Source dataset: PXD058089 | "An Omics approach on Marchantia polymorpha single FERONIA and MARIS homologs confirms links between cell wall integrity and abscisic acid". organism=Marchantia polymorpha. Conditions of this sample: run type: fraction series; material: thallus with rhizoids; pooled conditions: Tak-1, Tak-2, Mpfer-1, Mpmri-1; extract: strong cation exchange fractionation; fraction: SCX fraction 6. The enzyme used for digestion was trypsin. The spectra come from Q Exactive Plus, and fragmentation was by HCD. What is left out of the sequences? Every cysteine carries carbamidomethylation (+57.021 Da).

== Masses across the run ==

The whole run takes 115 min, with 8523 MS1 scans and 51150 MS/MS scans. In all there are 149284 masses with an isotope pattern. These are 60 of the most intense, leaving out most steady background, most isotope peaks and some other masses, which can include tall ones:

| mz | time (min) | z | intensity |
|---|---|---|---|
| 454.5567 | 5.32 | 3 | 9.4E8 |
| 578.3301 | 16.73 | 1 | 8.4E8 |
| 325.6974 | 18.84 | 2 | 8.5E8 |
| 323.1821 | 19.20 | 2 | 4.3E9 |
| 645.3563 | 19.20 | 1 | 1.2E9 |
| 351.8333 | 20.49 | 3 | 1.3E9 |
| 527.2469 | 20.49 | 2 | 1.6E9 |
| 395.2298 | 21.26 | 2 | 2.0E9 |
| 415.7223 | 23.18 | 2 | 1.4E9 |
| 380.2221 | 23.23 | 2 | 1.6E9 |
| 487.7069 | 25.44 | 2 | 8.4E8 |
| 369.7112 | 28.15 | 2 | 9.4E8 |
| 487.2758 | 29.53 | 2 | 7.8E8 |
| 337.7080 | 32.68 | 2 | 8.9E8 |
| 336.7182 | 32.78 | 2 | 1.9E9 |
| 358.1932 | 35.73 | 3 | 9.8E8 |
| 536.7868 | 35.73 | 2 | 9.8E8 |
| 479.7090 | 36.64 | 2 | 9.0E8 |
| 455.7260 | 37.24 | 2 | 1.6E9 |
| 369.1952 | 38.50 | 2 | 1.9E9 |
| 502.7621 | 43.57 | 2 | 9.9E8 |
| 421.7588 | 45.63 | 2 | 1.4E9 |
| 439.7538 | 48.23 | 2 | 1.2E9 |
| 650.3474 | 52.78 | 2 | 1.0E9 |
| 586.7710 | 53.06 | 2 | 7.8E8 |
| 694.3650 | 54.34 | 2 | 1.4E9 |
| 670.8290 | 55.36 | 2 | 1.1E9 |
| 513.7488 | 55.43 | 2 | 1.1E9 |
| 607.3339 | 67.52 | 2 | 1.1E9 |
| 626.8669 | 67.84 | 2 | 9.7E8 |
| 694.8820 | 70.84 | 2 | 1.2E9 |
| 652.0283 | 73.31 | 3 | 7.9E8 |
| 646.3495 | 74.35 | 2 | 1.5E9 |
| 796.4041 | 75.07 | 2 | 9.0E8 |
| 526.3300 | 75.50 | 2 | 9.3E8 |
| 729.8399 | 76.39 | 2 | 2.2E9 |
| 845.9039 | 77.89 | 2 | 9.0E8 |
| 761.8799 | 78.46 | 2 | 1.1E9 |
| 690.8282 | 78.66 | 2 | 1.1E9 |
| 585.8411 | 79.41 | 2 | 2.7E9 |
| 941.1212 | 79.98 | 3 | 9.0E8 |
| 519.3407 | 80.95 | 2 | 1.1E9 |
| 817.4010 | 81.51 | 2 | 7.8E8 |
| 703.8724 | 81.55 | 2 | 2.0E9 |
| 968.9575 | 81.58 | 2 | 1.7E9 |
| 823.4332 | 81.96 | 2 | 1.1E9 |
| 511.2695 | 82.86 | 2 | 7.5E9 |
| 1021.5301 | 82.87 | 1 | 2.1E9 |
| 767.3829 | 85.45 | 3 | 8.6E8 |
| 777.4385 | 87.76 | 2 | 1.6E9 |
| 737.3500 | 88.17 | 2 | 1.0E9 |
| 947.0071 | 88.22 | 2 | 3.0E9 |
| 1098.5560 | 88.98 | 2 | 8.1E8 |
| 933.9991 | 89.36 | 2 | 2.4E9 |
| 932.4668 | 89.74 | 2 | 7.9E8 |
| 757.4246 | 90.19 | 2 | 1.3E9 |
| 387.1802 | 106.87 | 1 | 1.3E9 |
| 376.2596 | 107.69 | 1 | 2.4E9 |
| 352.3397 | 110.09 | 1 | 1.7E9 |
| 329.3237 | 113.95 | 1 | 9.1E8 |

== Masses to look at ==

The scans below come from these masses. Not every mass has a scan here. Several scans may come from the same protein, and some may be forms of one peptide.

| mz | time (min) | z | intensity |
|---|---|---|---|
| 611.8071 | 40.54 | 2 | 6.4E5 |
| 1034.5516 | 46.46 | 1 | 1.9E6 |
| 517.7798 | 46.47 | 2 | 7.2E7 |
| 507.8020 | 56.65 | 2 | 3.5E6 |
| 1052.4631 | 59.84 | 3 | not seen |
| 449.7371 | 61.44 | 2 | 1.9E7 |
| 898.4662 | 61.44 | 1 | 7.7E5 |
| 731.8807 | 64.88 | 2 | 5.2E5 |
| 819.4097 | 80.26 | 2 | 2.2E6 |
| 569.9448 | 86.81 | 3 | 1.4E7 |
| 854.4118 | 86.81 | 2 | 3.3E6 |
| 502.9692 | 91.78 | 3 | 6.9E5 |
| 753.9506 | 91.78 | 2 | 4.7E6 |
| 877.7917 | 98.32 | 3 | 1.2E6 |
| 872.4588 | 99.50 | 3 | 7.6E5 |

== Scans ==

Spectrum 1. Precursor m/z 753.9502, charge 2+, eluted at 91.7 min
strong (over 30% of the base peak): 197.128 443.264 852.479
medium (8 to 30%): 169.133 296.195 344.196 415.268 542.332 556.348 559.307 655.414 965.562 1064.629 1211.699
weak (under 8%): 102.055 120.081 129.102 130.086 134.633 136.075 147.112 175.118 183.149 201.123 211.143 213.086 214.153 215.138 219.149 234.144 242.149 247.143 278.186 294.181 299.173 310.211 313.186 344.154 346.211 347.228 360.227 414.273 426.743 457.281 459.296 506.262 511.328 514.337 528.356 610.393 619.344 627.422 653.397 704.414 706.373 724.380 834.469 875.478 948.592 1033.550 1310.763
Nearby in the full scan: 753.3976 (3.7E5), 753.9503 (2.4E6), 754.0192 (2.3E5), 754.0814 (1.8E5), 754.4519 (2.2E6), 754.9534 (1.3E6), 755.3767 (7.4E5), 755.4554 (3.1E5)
Ranked matches:
1. VPVFVLPPVPDISK - 0.99
Protein: Dethiobiotin synthase (AXG93_2899s1210, A0A176VCL0)
Annotation: 120.08 -> imm. F; 129.10 -> y1-H2O; 130.09 -> y1-NH3; 147.11 -> y1; 169.13 -> a2; 183.15 -> internal LP-CO; 197.13 -> b2; 201.12 -> internal IS; 211.14 -> internal LP; 213.09 -> internal PD; 219.15 -> internal VF-CO; 234.14 -> y2; 247.14 -> internal VF; 278.19 -> b3-H2O; 294.18 -> internal PPV; 296.20 -> b3; 310.21 -> internal VLP; 344.20 -> internal PVF; 346.21 -> internal VFV; 347.23 -> y3; 360.23 -> internal FVL; 415.27 -> a4; 426.74 -> y8^2; 443.26 -> b4; 457.28 -> internal FVLP; 459.30 -> internal VFVL; 506.26 -> internal PPVPD; 514.34 -> a5; 542.33 -> b5; 556.35 -> internal PVFVL; 559.31 -> y5; 619.34 -> internal PPVPDI; 627.42 -> a6; 653.40 -> internal PVFVLP; 655.41 -> b6; 704.41 -> y13^2; 834.47 -> y8-H2O; 852.48 -> y8; 948.59 -> b9; 965.56 -> y9; 1064.63 -> y10; 1211.70 -> y11; 1310.76 -> y12

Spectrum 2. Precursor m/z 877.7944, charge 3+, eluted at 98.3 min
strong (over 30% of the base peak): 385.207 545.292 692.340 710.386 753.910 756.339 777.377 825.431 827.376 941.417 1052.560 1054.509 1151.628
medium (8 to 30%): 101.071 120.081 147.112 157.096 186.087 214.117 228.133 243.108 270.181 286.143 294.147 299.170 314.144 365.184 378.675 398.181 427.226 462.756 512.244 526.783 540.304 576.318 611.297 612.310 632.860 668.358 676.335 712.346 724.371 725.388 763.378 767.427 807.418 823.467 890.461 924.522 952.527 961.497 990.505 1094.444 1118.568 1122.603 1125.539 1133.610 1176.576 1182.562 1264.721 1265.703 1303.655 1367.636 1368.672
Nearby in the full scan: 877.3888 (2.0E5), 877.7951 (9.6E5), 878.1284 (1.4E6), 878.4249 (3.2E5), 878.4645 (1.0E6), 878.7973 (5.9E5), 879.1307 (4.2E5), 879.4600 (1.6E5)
Ranked matches:
1. VGLDPETIVQVIGQGAINAPM(+15.99)FAM(+15.99)K - 0.90
Protein: 6-phosphogluconate dehydrogenase NADP-binding domain-containing protein (AXG93_2338s1100, A0A176VJ23)
Annotation: 101.07 -> imm. Q; 120.08 -> imm. F; 147.11 -> y1; 157.10 -> b2; 186.09 -> internal GQ; 228.13 -> internal VQ; 243.11 -> internal GQG; 270.18 -> b3; 294.15 -> y2; 299.17 -> internal IGQ; 314.14 -> internal GQGA; 365.18 -> y3; 378.68 -> y6^2; 385.21 -> b4; 540.30 -> internal PETIV; 611.30 -> b6; 668.36 -> internal PETIVQ; 692.34 -> y6-CH4SO; 712.35 -> b7; 756.34 -> y6; 763.38 -> y7-CH4SO; 807.42 -> b8-H2O; 825.43 -> b8; 827.38 -> y7; 941.42 -> y8; 990.51 -> y9-CH4SO; 1052.56 -> b10; 1054.51 -> y9; 1118.57 -> y11-CH4SO; 1125.54 -> y10; 1133.61 -> b11-H2O; 1151.63 -> b11; 1182.56 -> y11; 1264.72 -> b12; 1367.64 -> y13

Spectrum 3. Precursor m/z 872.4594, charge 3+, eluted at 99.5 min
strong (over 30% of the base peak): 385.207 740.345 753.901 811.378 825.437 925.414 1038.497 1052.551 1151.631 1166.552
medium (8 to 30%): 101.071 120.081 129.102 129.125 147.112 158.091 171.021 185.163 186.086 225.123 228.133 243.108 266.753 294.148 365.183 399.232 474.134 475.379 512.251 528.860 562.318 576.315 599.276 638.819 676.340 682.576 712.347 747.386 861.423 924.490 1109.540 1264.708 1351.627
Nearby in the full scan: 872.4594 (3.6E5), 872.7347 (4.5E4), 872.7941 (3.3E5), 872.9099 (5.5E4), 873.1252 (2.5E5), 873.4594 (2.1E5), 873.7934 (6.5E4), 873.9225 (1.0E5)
Compared with scan 2, the neutral mass is about 16.01 Da lighter. Recurring here: scan 2's b7, b8, b10, b11, b12, y1, y2 and y3. Shifted by that mass: that scan's y6 to 740.35, y7 to 811.38, y8 to 925.41, y9 to 1038.50, y10 to 1109.54.
Ranked matches:
1. VGLDPETIVQVIGQGAINAPMFAM(+15.99)K - 0.99
Protein: 6-phosphogluconate dehydrogenase NADP-binding domain-containing protein (AXG93_2338s1100, A0A176VJ23)
Annotation: 101.07 -> imm. Q; 120.08 -> imm. F; 129.10 -> a2; 147.11 -> y1; 158.09 -> internal GQ-CO; 186.09 -> internal GQ; 228.13 -> internal VQ; 243.11 -> internal GQG; 294.15 -> y2; 365.18 -> y3; 385.21 -> b4; 512.25 -> y4; 676.34 -> y13^2; 712.35 -> b7; 740.35 -> y6; 747.39 -> y7-CH4SO; 811.38 -> y7; 825.44 -> b8; 861.42 -> y8-CH4SO; 924.49 -> b9; 925.41 -> y8; 1038.50 -> y9; 1052.55 -> b10; 1109.54 -> y10; 1151.63 -> b11; 1166.55 -> y11; 1264.71 -> b12; 1351.63 -> y13

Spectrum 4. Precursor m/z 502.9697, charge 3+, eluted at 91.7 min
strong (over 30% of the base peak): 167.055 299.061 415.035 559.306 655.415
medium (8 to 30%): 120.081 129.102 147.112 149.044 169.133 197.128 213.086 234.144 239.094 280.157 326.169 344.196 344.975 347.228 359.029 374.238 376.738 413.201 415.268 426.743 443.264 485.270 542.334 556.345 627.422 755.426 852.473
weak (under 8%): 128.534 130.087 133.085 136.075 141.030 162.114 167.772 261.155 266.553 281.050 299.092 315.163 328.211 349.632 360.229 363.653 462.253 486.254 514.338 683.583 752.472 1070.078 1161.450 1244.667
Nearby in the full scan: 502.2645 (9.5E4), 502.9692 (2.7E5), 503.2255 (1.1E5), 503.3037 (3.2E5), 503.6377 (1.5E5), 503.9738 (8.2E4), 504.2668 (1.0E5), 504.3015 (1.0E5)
The same neutral mass as scan 1, at another charge and at about the same time. The peaks in common include scan 1's b5, b6, y1, y2, y3, y5, y8 and y8^2.
Ranked matches:
1. VPVFVLPPVPDISK - 0.98
Protein: Dethiobiotin synthase (AXG93_2899s1210, A0A176VCL0)
Annotation: 120.08 -> imm. F; 129.10 -> y1-H2O; 130.09 -> y1-NH3; 147.11 -> y1; 169.13 -> a2; 197.13 -> b2; 234.14 -> y2; 280.16 -> y5^2; 326.17 -> internal PDI; 344.20 -> internal PVF; 347.23 -> y3; 360.23 -> internal FVL; 413.20 -> internal PDIS; 415.27 -> a4; 426.74 -> y8^2; 443.26 -> b4; 462.25 -> y4; 514.34 -> a5; 542.33 -> b5; 556.35 -> internal PVFVL; 559.31 -> y5; 627.42 -> a6; 655.42 -> b6; 752.47 -> b7; 755.43 -> y7; 852.47 -> y8

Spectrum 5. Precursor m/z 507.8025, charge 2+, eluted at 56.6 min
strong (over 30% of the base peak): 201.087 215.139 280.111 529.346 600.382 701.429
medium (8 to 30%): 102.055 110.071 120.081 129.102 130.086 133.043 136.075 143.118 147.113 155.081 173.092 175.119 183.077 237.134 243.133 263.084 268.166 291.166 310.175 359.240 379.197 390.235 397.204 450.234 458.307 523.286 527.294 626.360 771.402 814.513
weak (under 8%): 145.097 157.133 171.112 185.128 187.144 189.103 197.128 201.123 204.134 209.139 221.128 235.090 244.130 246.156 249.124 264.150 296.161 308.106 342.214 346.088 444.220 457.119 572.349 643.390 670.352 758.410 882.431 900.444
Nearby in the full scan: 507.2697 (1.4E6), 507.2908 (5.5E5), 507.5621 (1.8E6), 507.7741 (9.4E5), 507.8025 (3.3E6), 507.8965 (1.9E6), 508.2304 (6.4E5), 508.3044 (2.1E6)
Ranked matches:
1. EAITAAVIAR - 0.99
Protein: Superoxide dismutase copper chaperone (AXG93_1670s1050, A0A176WEE0)
Annotation: 102.06 -> a1; 143.12 -> internal AV-CO; 157.13 -> internal AI-CO; 171.11 -> internal AV; 173.09 -> a2; 175.12 -> y1; 183.08 -> b2-H2O; 185.13 -> internal AI; 187.14 -> internal IT-CO; 197.13 -> internal IT-H2O; 201.09 -> b2; 215.14 -> internal IT; 244.13 -> internal TAA; 246.16 -> y2; 296.16 -> b3-H2O; 342.21 -> y3-NH3; 359.24 -> y3; 397.20 -> b4-H2O; 458.31 -> y4; 529.35 -> y5; 600.38 -> y6; 701.43 -> y7; 814.51 -> y8
Probably co-isolated: LETFGGVYK, charge 2, m/z 507.27; its peaks: 147.11 -> y1; 243.13 -> b2; 310.18 -> y2; 523.29 -> y5; 670.35 -> y6; 771.40 -> y7; 900.44 -> y8

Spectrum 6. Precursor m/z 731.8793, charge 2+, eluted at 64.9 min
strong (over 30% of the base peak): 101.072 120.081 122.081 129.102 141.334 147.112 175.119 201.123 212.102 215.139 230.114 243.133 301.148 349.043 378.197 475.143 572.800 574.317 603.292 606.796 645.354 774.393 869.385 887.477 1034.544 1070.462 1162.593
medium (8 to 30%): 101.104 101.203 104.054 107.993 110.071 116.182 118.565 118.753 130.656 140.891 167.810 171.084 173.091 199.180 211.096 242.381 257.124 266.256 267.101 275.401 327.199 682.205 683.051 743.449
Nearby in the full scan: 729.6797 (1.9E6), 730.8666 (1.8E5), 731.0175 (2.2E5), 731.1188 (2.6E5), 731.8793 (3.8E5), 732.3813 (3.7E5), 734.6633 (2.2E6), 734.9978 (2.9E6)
Ranked matches:
1. ATGAQFLEAPVSGSK - 0.99
Protein: 6-phosphogluconate dehydrogenase NADP-binding domain-containing protein (AXG93_2338s1100, A0A176VJ23)
Annotation: 101.07 -> imm. Q; 120.08 -> imm. F; 129.10 -> y1-H2O; 147.11 -> y1; 173.09 -> b2; 212.10 -> b3-H2O; 215.14 -> internal LE-CO; 230.11 -> b3; 243.13 -> internal LE; 257.12 -> internal GAQ; 301.15 -> b4; 378.20 -> y4; 572.80 -> y11-H2O^2; 574.32 -> y6; 645.35 -> y7; 774.39 -> y8; 887.48 -> y9; 1034.54 -> y10; 1162.59 -> y11

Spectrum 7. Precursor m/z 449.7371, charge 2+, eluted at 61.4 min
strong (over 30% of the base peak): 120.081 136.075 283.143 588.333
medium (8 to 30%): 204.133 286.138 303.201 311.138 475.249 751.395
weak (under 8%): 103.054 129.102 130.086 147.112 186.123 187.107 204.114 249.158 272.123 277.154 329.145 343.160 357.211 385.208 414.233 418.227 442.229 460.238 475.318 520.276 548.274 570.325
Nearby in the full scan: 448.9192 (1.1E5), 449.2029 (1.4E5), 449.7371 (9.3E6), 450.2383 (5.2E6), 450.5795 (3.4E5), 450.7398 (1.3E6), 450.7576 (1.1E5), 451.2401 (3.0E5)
Ranked matches:
1. FYLGDVGK - 0.99
Protein: 6-phosphogluconate dehydrogenase NADP-binding domain-containing protein (AXG93_2338s1100, A0A176VJ23)
Annotation: 120.08 -> imm. F; 129.10 -> y1-H2O; 130.09 -> y1-NH3; 136.08 -> imm. Y; 147.11 -> y1; 186.12 -> y2-H2O; 187.11 -> y2-NH3; 204.13 -> y2; 249.16 -> internal YL-CO; 272.12 -> internal GDV; 277.15 -> internal YL; 283.14 -> a2; 286.14 -> internal LGD; 303.20 -> y3; 311.14 -> b2; 329.15 -> internal GDVG; 385.21 -> internal LGDV; 418.23 -> y4; 475.25 -> y5; 570.33 -> y6-H2O; 588.33 -> y6; 751.40 -> y7

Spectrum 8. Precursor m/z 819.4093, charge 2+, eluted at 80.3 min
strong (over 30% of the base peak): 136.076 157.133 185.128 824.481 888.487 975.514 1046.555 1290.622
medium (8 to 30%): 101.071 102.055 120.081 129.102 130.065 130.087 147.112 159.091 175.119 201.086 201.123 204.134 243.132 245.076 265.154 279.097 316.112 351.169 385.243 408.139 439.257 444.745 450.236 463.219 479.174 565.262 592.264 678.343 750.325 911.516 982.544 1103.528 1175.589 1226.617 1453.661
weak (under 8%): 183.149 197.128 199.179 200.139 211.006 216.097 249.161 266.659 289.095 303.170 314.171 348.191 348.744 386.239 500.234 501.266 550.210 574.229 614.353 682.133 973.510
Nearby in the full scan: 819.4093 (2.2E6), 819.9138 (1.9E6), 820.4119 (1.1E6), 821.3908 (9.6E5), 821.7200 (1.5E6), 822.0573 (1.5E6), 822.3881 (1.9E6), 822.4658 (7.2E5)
Ranked matches:
1. ALYDEASPILDVM(+15.99)GK - 0.99
Protein: 6-phosphogluconate dehydrogenase NADP-binding domain-containing protein (AXG93_2338s1100, A0A176VJ23)
Annotation: 102.06 -> imm. E; 129.10 -> y1-H2O; 130.09 -> y1-NH3; 136.08 -> imm. Y; 147.11 -> y1; 157.13 -> a2; 185.13 -> b2; 201.09 -> internal EA; 204.13 -> y2; 245.08 -> internal DE; 279.10 -> internal YD; 316.11 -> internal DEA; 348.19 -> b3; 351.17 -> y3; 386.24 -> y4-CH4SO; 408.14 -> internal YDE; 439.26 -> internal PILD; 444.75 -> y8^2; 450.24 -> y4; 463.22 -> b4; 479.17 -> internal YDEA; 501.27 -> y5-CH4SO; 565.26 -> y5; 592.26 -> b5; 614.35 -> y6-CH4SO; 678.34 -> y6; 750.33 -> b7; 824.48 -> y8-CH4SO; 888.49 -> y8; 911.52 -> y9-CH4SO; 975.51 -> y9; 1046.56 -> y10; 1175.59 -> y11; 1226.62 -> y12-CH4SO; 1290.62 -> y12; 1453.66 -> y13

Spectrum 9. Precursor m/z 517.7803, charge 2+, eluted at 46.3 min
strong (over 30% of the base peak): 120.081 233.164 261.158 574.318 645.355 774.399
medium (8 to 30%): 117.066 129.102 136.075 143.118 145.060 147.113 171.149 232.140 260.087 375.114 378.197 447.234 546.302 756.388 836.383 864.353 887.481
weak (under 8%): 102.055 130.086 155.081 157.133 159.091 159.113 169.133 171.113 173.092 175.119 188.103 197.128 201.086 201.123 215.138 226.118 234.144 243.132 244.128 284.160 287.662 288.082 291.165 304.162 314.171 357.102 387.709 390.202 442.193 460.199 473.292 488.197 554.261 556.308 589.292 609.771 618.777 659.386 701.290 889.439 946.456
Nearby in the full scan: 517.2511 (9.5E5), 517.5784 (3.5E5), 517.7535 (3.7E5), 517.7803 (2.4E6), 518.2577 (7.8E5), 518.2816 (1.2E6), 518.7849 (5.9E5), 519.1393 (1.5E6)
Relative to scan 6, the neutral mass is about 428.20 Da lighter. The peaks in common include that scan's y1, y4, y6, y7, y8 and y9.
Ranked matches:
1. FLEAPVSGSK - 0.99
Protein: 6-phosphogluconate dehydrogenase NADP-binding domain-containing protein (AXG93_2338s1100, A0A176VJ23)
Annotation: 102.06 -> imm. E; 120.08 -> imm. F; 129.10 -> y1-H2O; 130.09 -> y1-NH3; 147.11 -> y1; 169.13 -> internal PV-CO; 173.09 -> internal EA-CO; 197.13 -> internal PV; 201.09 -> internal EA; 215.14 -> internal LE-CO; 226.12 -> internal VSG-H2O; 233.16 -> a2; 234.14 -> y2; 243.13 -> internal LE; 244.13 -> internal VSG; 261.16 -> b2; 284.16 -> internal PVS; 287.66 -> y6^2; 291.17 -> y3; 314.17 -> internal LEA; 378.20 -> y4; 390.20 -> b3; 556.31 -> y6-H2O; 574.32 -> y6; 645.36 -> y7; 756.39 -> y8-H2O; 774.40 -> y8; 887.48 -> y9
Probably co-isolated: SGDDIVWNK, charge 2, m/z 517.25; its peaks: 145.06 -> b2; 260.09 -> b3; 375.11 -> b4; 447.23 -> y3; 488.20 -> b5; 546.30 -> y4; 659.39 -> y5; 889.44 -> y7; 946.46 -> y8

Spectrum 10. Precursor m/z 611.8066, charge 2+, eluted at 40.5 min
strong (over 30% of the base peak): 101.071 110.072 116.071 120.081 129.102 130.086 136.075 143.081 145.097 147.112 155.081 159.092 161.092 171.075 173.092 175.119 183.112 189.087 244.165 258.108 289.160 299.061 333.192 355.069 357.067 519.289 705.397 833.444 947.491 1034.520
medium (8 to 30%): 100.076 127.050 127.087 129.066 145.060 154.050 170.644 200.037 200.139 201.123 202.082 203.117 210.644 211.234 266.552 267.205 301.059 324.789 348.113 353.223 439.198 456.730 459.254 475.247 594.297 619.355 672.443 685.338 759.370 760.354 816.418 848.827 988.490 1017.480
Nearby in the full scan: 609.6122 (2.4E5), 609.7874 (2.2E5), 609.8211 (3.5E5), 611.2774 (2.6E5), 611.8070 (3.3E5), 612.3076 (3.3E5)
Ranked matches:
1. TSSNQSVSVWK - 0.99
Protein: Uncharacterized protein (AXG93_2912s1330, A0A176WHQ1)
Annotation: 101.07 -> imm. Q; 129.10 -> y1-H2O; 130.09 -> y1-NH3; 147.11 -> y1; 159.09 -> imm. W; 161.09 -> a2; 171.08 -> b2-H2O; 189.09 -> b2; 258.11 -> b3-H2O; 333.19 -> y2; 519.29 -> y4; 705.40 -> y6; 816.42 -> y7-NH3; 833.44 -> y7; 947.49 -> y8; 1017.48 -> y9-NH3; 1034.52 -> y9

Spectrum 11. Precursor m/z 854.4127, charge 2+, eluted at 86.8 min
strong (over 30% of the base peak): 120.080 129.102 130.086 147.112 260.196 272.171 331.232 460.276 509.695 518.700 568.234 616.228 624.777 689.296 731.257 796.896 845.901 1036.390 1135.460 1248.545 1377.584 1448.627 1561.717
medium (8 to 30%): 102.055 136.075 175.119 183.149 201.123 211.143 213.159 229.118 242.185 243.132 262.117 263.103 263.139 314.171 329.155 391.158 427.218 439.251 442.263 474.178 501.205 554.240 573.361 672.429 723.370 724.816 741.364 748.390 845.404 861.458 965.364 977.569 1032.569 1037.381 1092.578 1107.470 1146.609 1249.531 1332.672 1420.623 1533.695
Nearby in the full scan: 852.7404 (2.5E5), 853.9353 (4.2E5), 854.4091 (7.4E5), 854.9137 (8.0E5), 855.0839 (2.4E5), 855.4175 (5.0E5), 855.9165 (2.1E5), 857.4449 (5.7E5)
Ranked matches:
1. DGRGDDDFSAVIEALK - 0.99
Protein: 6-phosphogluconate dehydrogenase NADP-binding domain-containing protein (AXG93_2338s1100, A0A176VJ23)
Annotation: 102.06 -> imm. E; 120.08 -> imm. F; 129.10 -> y1-H2O; 130.09 -> y1-NH3; 147.11 -> y1; 213.16 -> internal VI; 242.19 -> y2-H2O; 243.13 -> internal IE; 260.20 -> y2; 263.10 -> internal DF; 314.17 -> internal IEA; 329.16 -> b3; 331.23 -> y3; 442.26 -> y4-H2O; 460.28 -> y4; 474.18 -> b9-H2O^2; 501.21 -> b5; 509.70 -> b10-H2O^2; 518.70 -> b10^2; 568.23 -> b11^2; 573.36 -> y5; 616.23 -> b6; 624.78 -> b12^2; 672.43 -> y6; 689.30 -> b13^2; 724.82 -> b14^2; 731.26 -> b7; 796.90 -> y15^2; 845.40 -> prec-H2O^2; 845.90 -> prec-NH3^2; 965.36 -> b9; 977.57 -> y9; 1036.39 -> b10; 1092.58 -> y10; 1107.47 -> a11; 1135.46 -> b11; 1248.55 -> b12; 1377.58 -> b13; 1420.62 -> a14; 1448.63 -> b14; 1561.72 -> b15

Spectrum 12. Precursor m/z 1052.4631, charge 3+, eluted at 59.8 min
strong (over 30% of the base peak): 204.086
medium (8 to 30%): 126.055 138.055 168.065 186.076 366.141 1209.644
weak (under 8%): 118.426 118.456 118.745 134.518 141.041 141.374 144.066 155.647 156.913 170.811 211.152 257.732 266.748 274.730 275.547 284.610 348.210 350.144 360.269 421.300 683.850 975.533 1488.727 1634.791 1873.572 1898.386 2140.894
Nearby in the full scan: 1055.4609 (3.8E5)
Ranked matches: none found

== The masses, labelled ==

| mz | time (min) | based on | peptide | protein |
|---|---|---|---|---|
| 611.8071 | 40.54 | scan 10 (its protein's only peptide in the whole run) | TSSNQSVSVWK | Uncharacterized protein (A0A176WHQ1) (rests on one peptide) |
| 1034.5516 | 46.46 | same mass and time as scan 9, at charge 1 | FLEAPVSGSK | 6-phosphogluconate dehydrogenase NADP-binding domain-containing protein (A0A176VJ23) |
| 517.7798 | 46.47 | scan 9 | FLEAPVSGSK | 6-phosphogluconate dehydrogenase NADP-binding domain-containing protein (A0A176VJ23) |
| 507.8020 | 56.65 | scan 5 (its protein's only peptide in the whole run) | EAITAAVIAR | Superoxide dismutase copper chaperone (A0A176WEE0) (rests on one peptide) |
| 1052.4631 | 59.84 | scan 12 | no label | - |
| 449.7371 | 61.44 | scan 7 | FYLGDVGK | 6-phosphogluconate dehydrogenase NADP-binding domain-containing protein (A0A176VJ23) |
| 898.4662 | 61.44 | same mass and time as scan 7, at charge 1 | FYLGDVGK | 6-phosphogluconate dehydrogenase NADP-binding domain-containing protein (A0A176VJ23) |
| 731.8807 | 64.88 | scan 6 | ATGAQFLEAPVSGSK | 6-phosphogluconate dehydrogenase NADP-binding domain-containing protein (A0A176VJ23) |
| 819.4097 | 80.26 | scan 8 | ALYDEASPILDVM(+15.99)GK | 6-phosphogluconate dehydrogenase NADP-binding domain-containing protein (A0A176VJ23) |
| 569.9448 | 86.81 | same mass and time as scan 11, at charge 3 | DGRGDDDFSAVIEALK | 6-phosphogluconate dehydrogenase NADP-binding domain-containing protein (A0A176VJ23) |
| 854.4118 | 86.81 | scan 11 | DGRGDDDFSAVIEALK | 6-phosphogluconate dehydrogenase NADP-binding domain-containing protein (A0A176VJ23) |
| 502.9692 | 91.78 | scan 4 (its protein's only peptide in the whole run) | VPVFVLPPVPDISK | Dethiobiotin synthase (A0A176VCL0) (rests on one peptide) |
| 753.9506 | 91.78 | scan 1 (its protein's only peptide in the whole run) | VPVFVLPPVPDISK | Dethiobiotin synthase (A0A176VCL0) (rests on one peptide) |
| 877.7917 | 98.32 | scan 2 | VGLDPETIVQVIGQGAINAPM(+15.99)FAM(+15.99)K | 6-phosphogluconate dehydrogenase NADP-binding domain-containing protein (A0A176VJ23) |
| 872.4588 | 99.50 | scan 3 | VGLDPETIVQVIGQGAINAPMFAM(+15.99)K | 6-phosphogluconate dehydrogenase NADP-binding domain-containing protein (A0A176VJ23) |

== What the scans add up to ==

- Scans 2, 3, 6, 7, 8, 9 and 11: 6 peptides of 6-phosphogluconate dehydrogenase NADP-binding domain-containing protein (AXG93_2338s1100, A0A176VJ23). These scans cover residues 195-209, 226-240, 243-250, 279-303 and 355-370 of its 370 residues.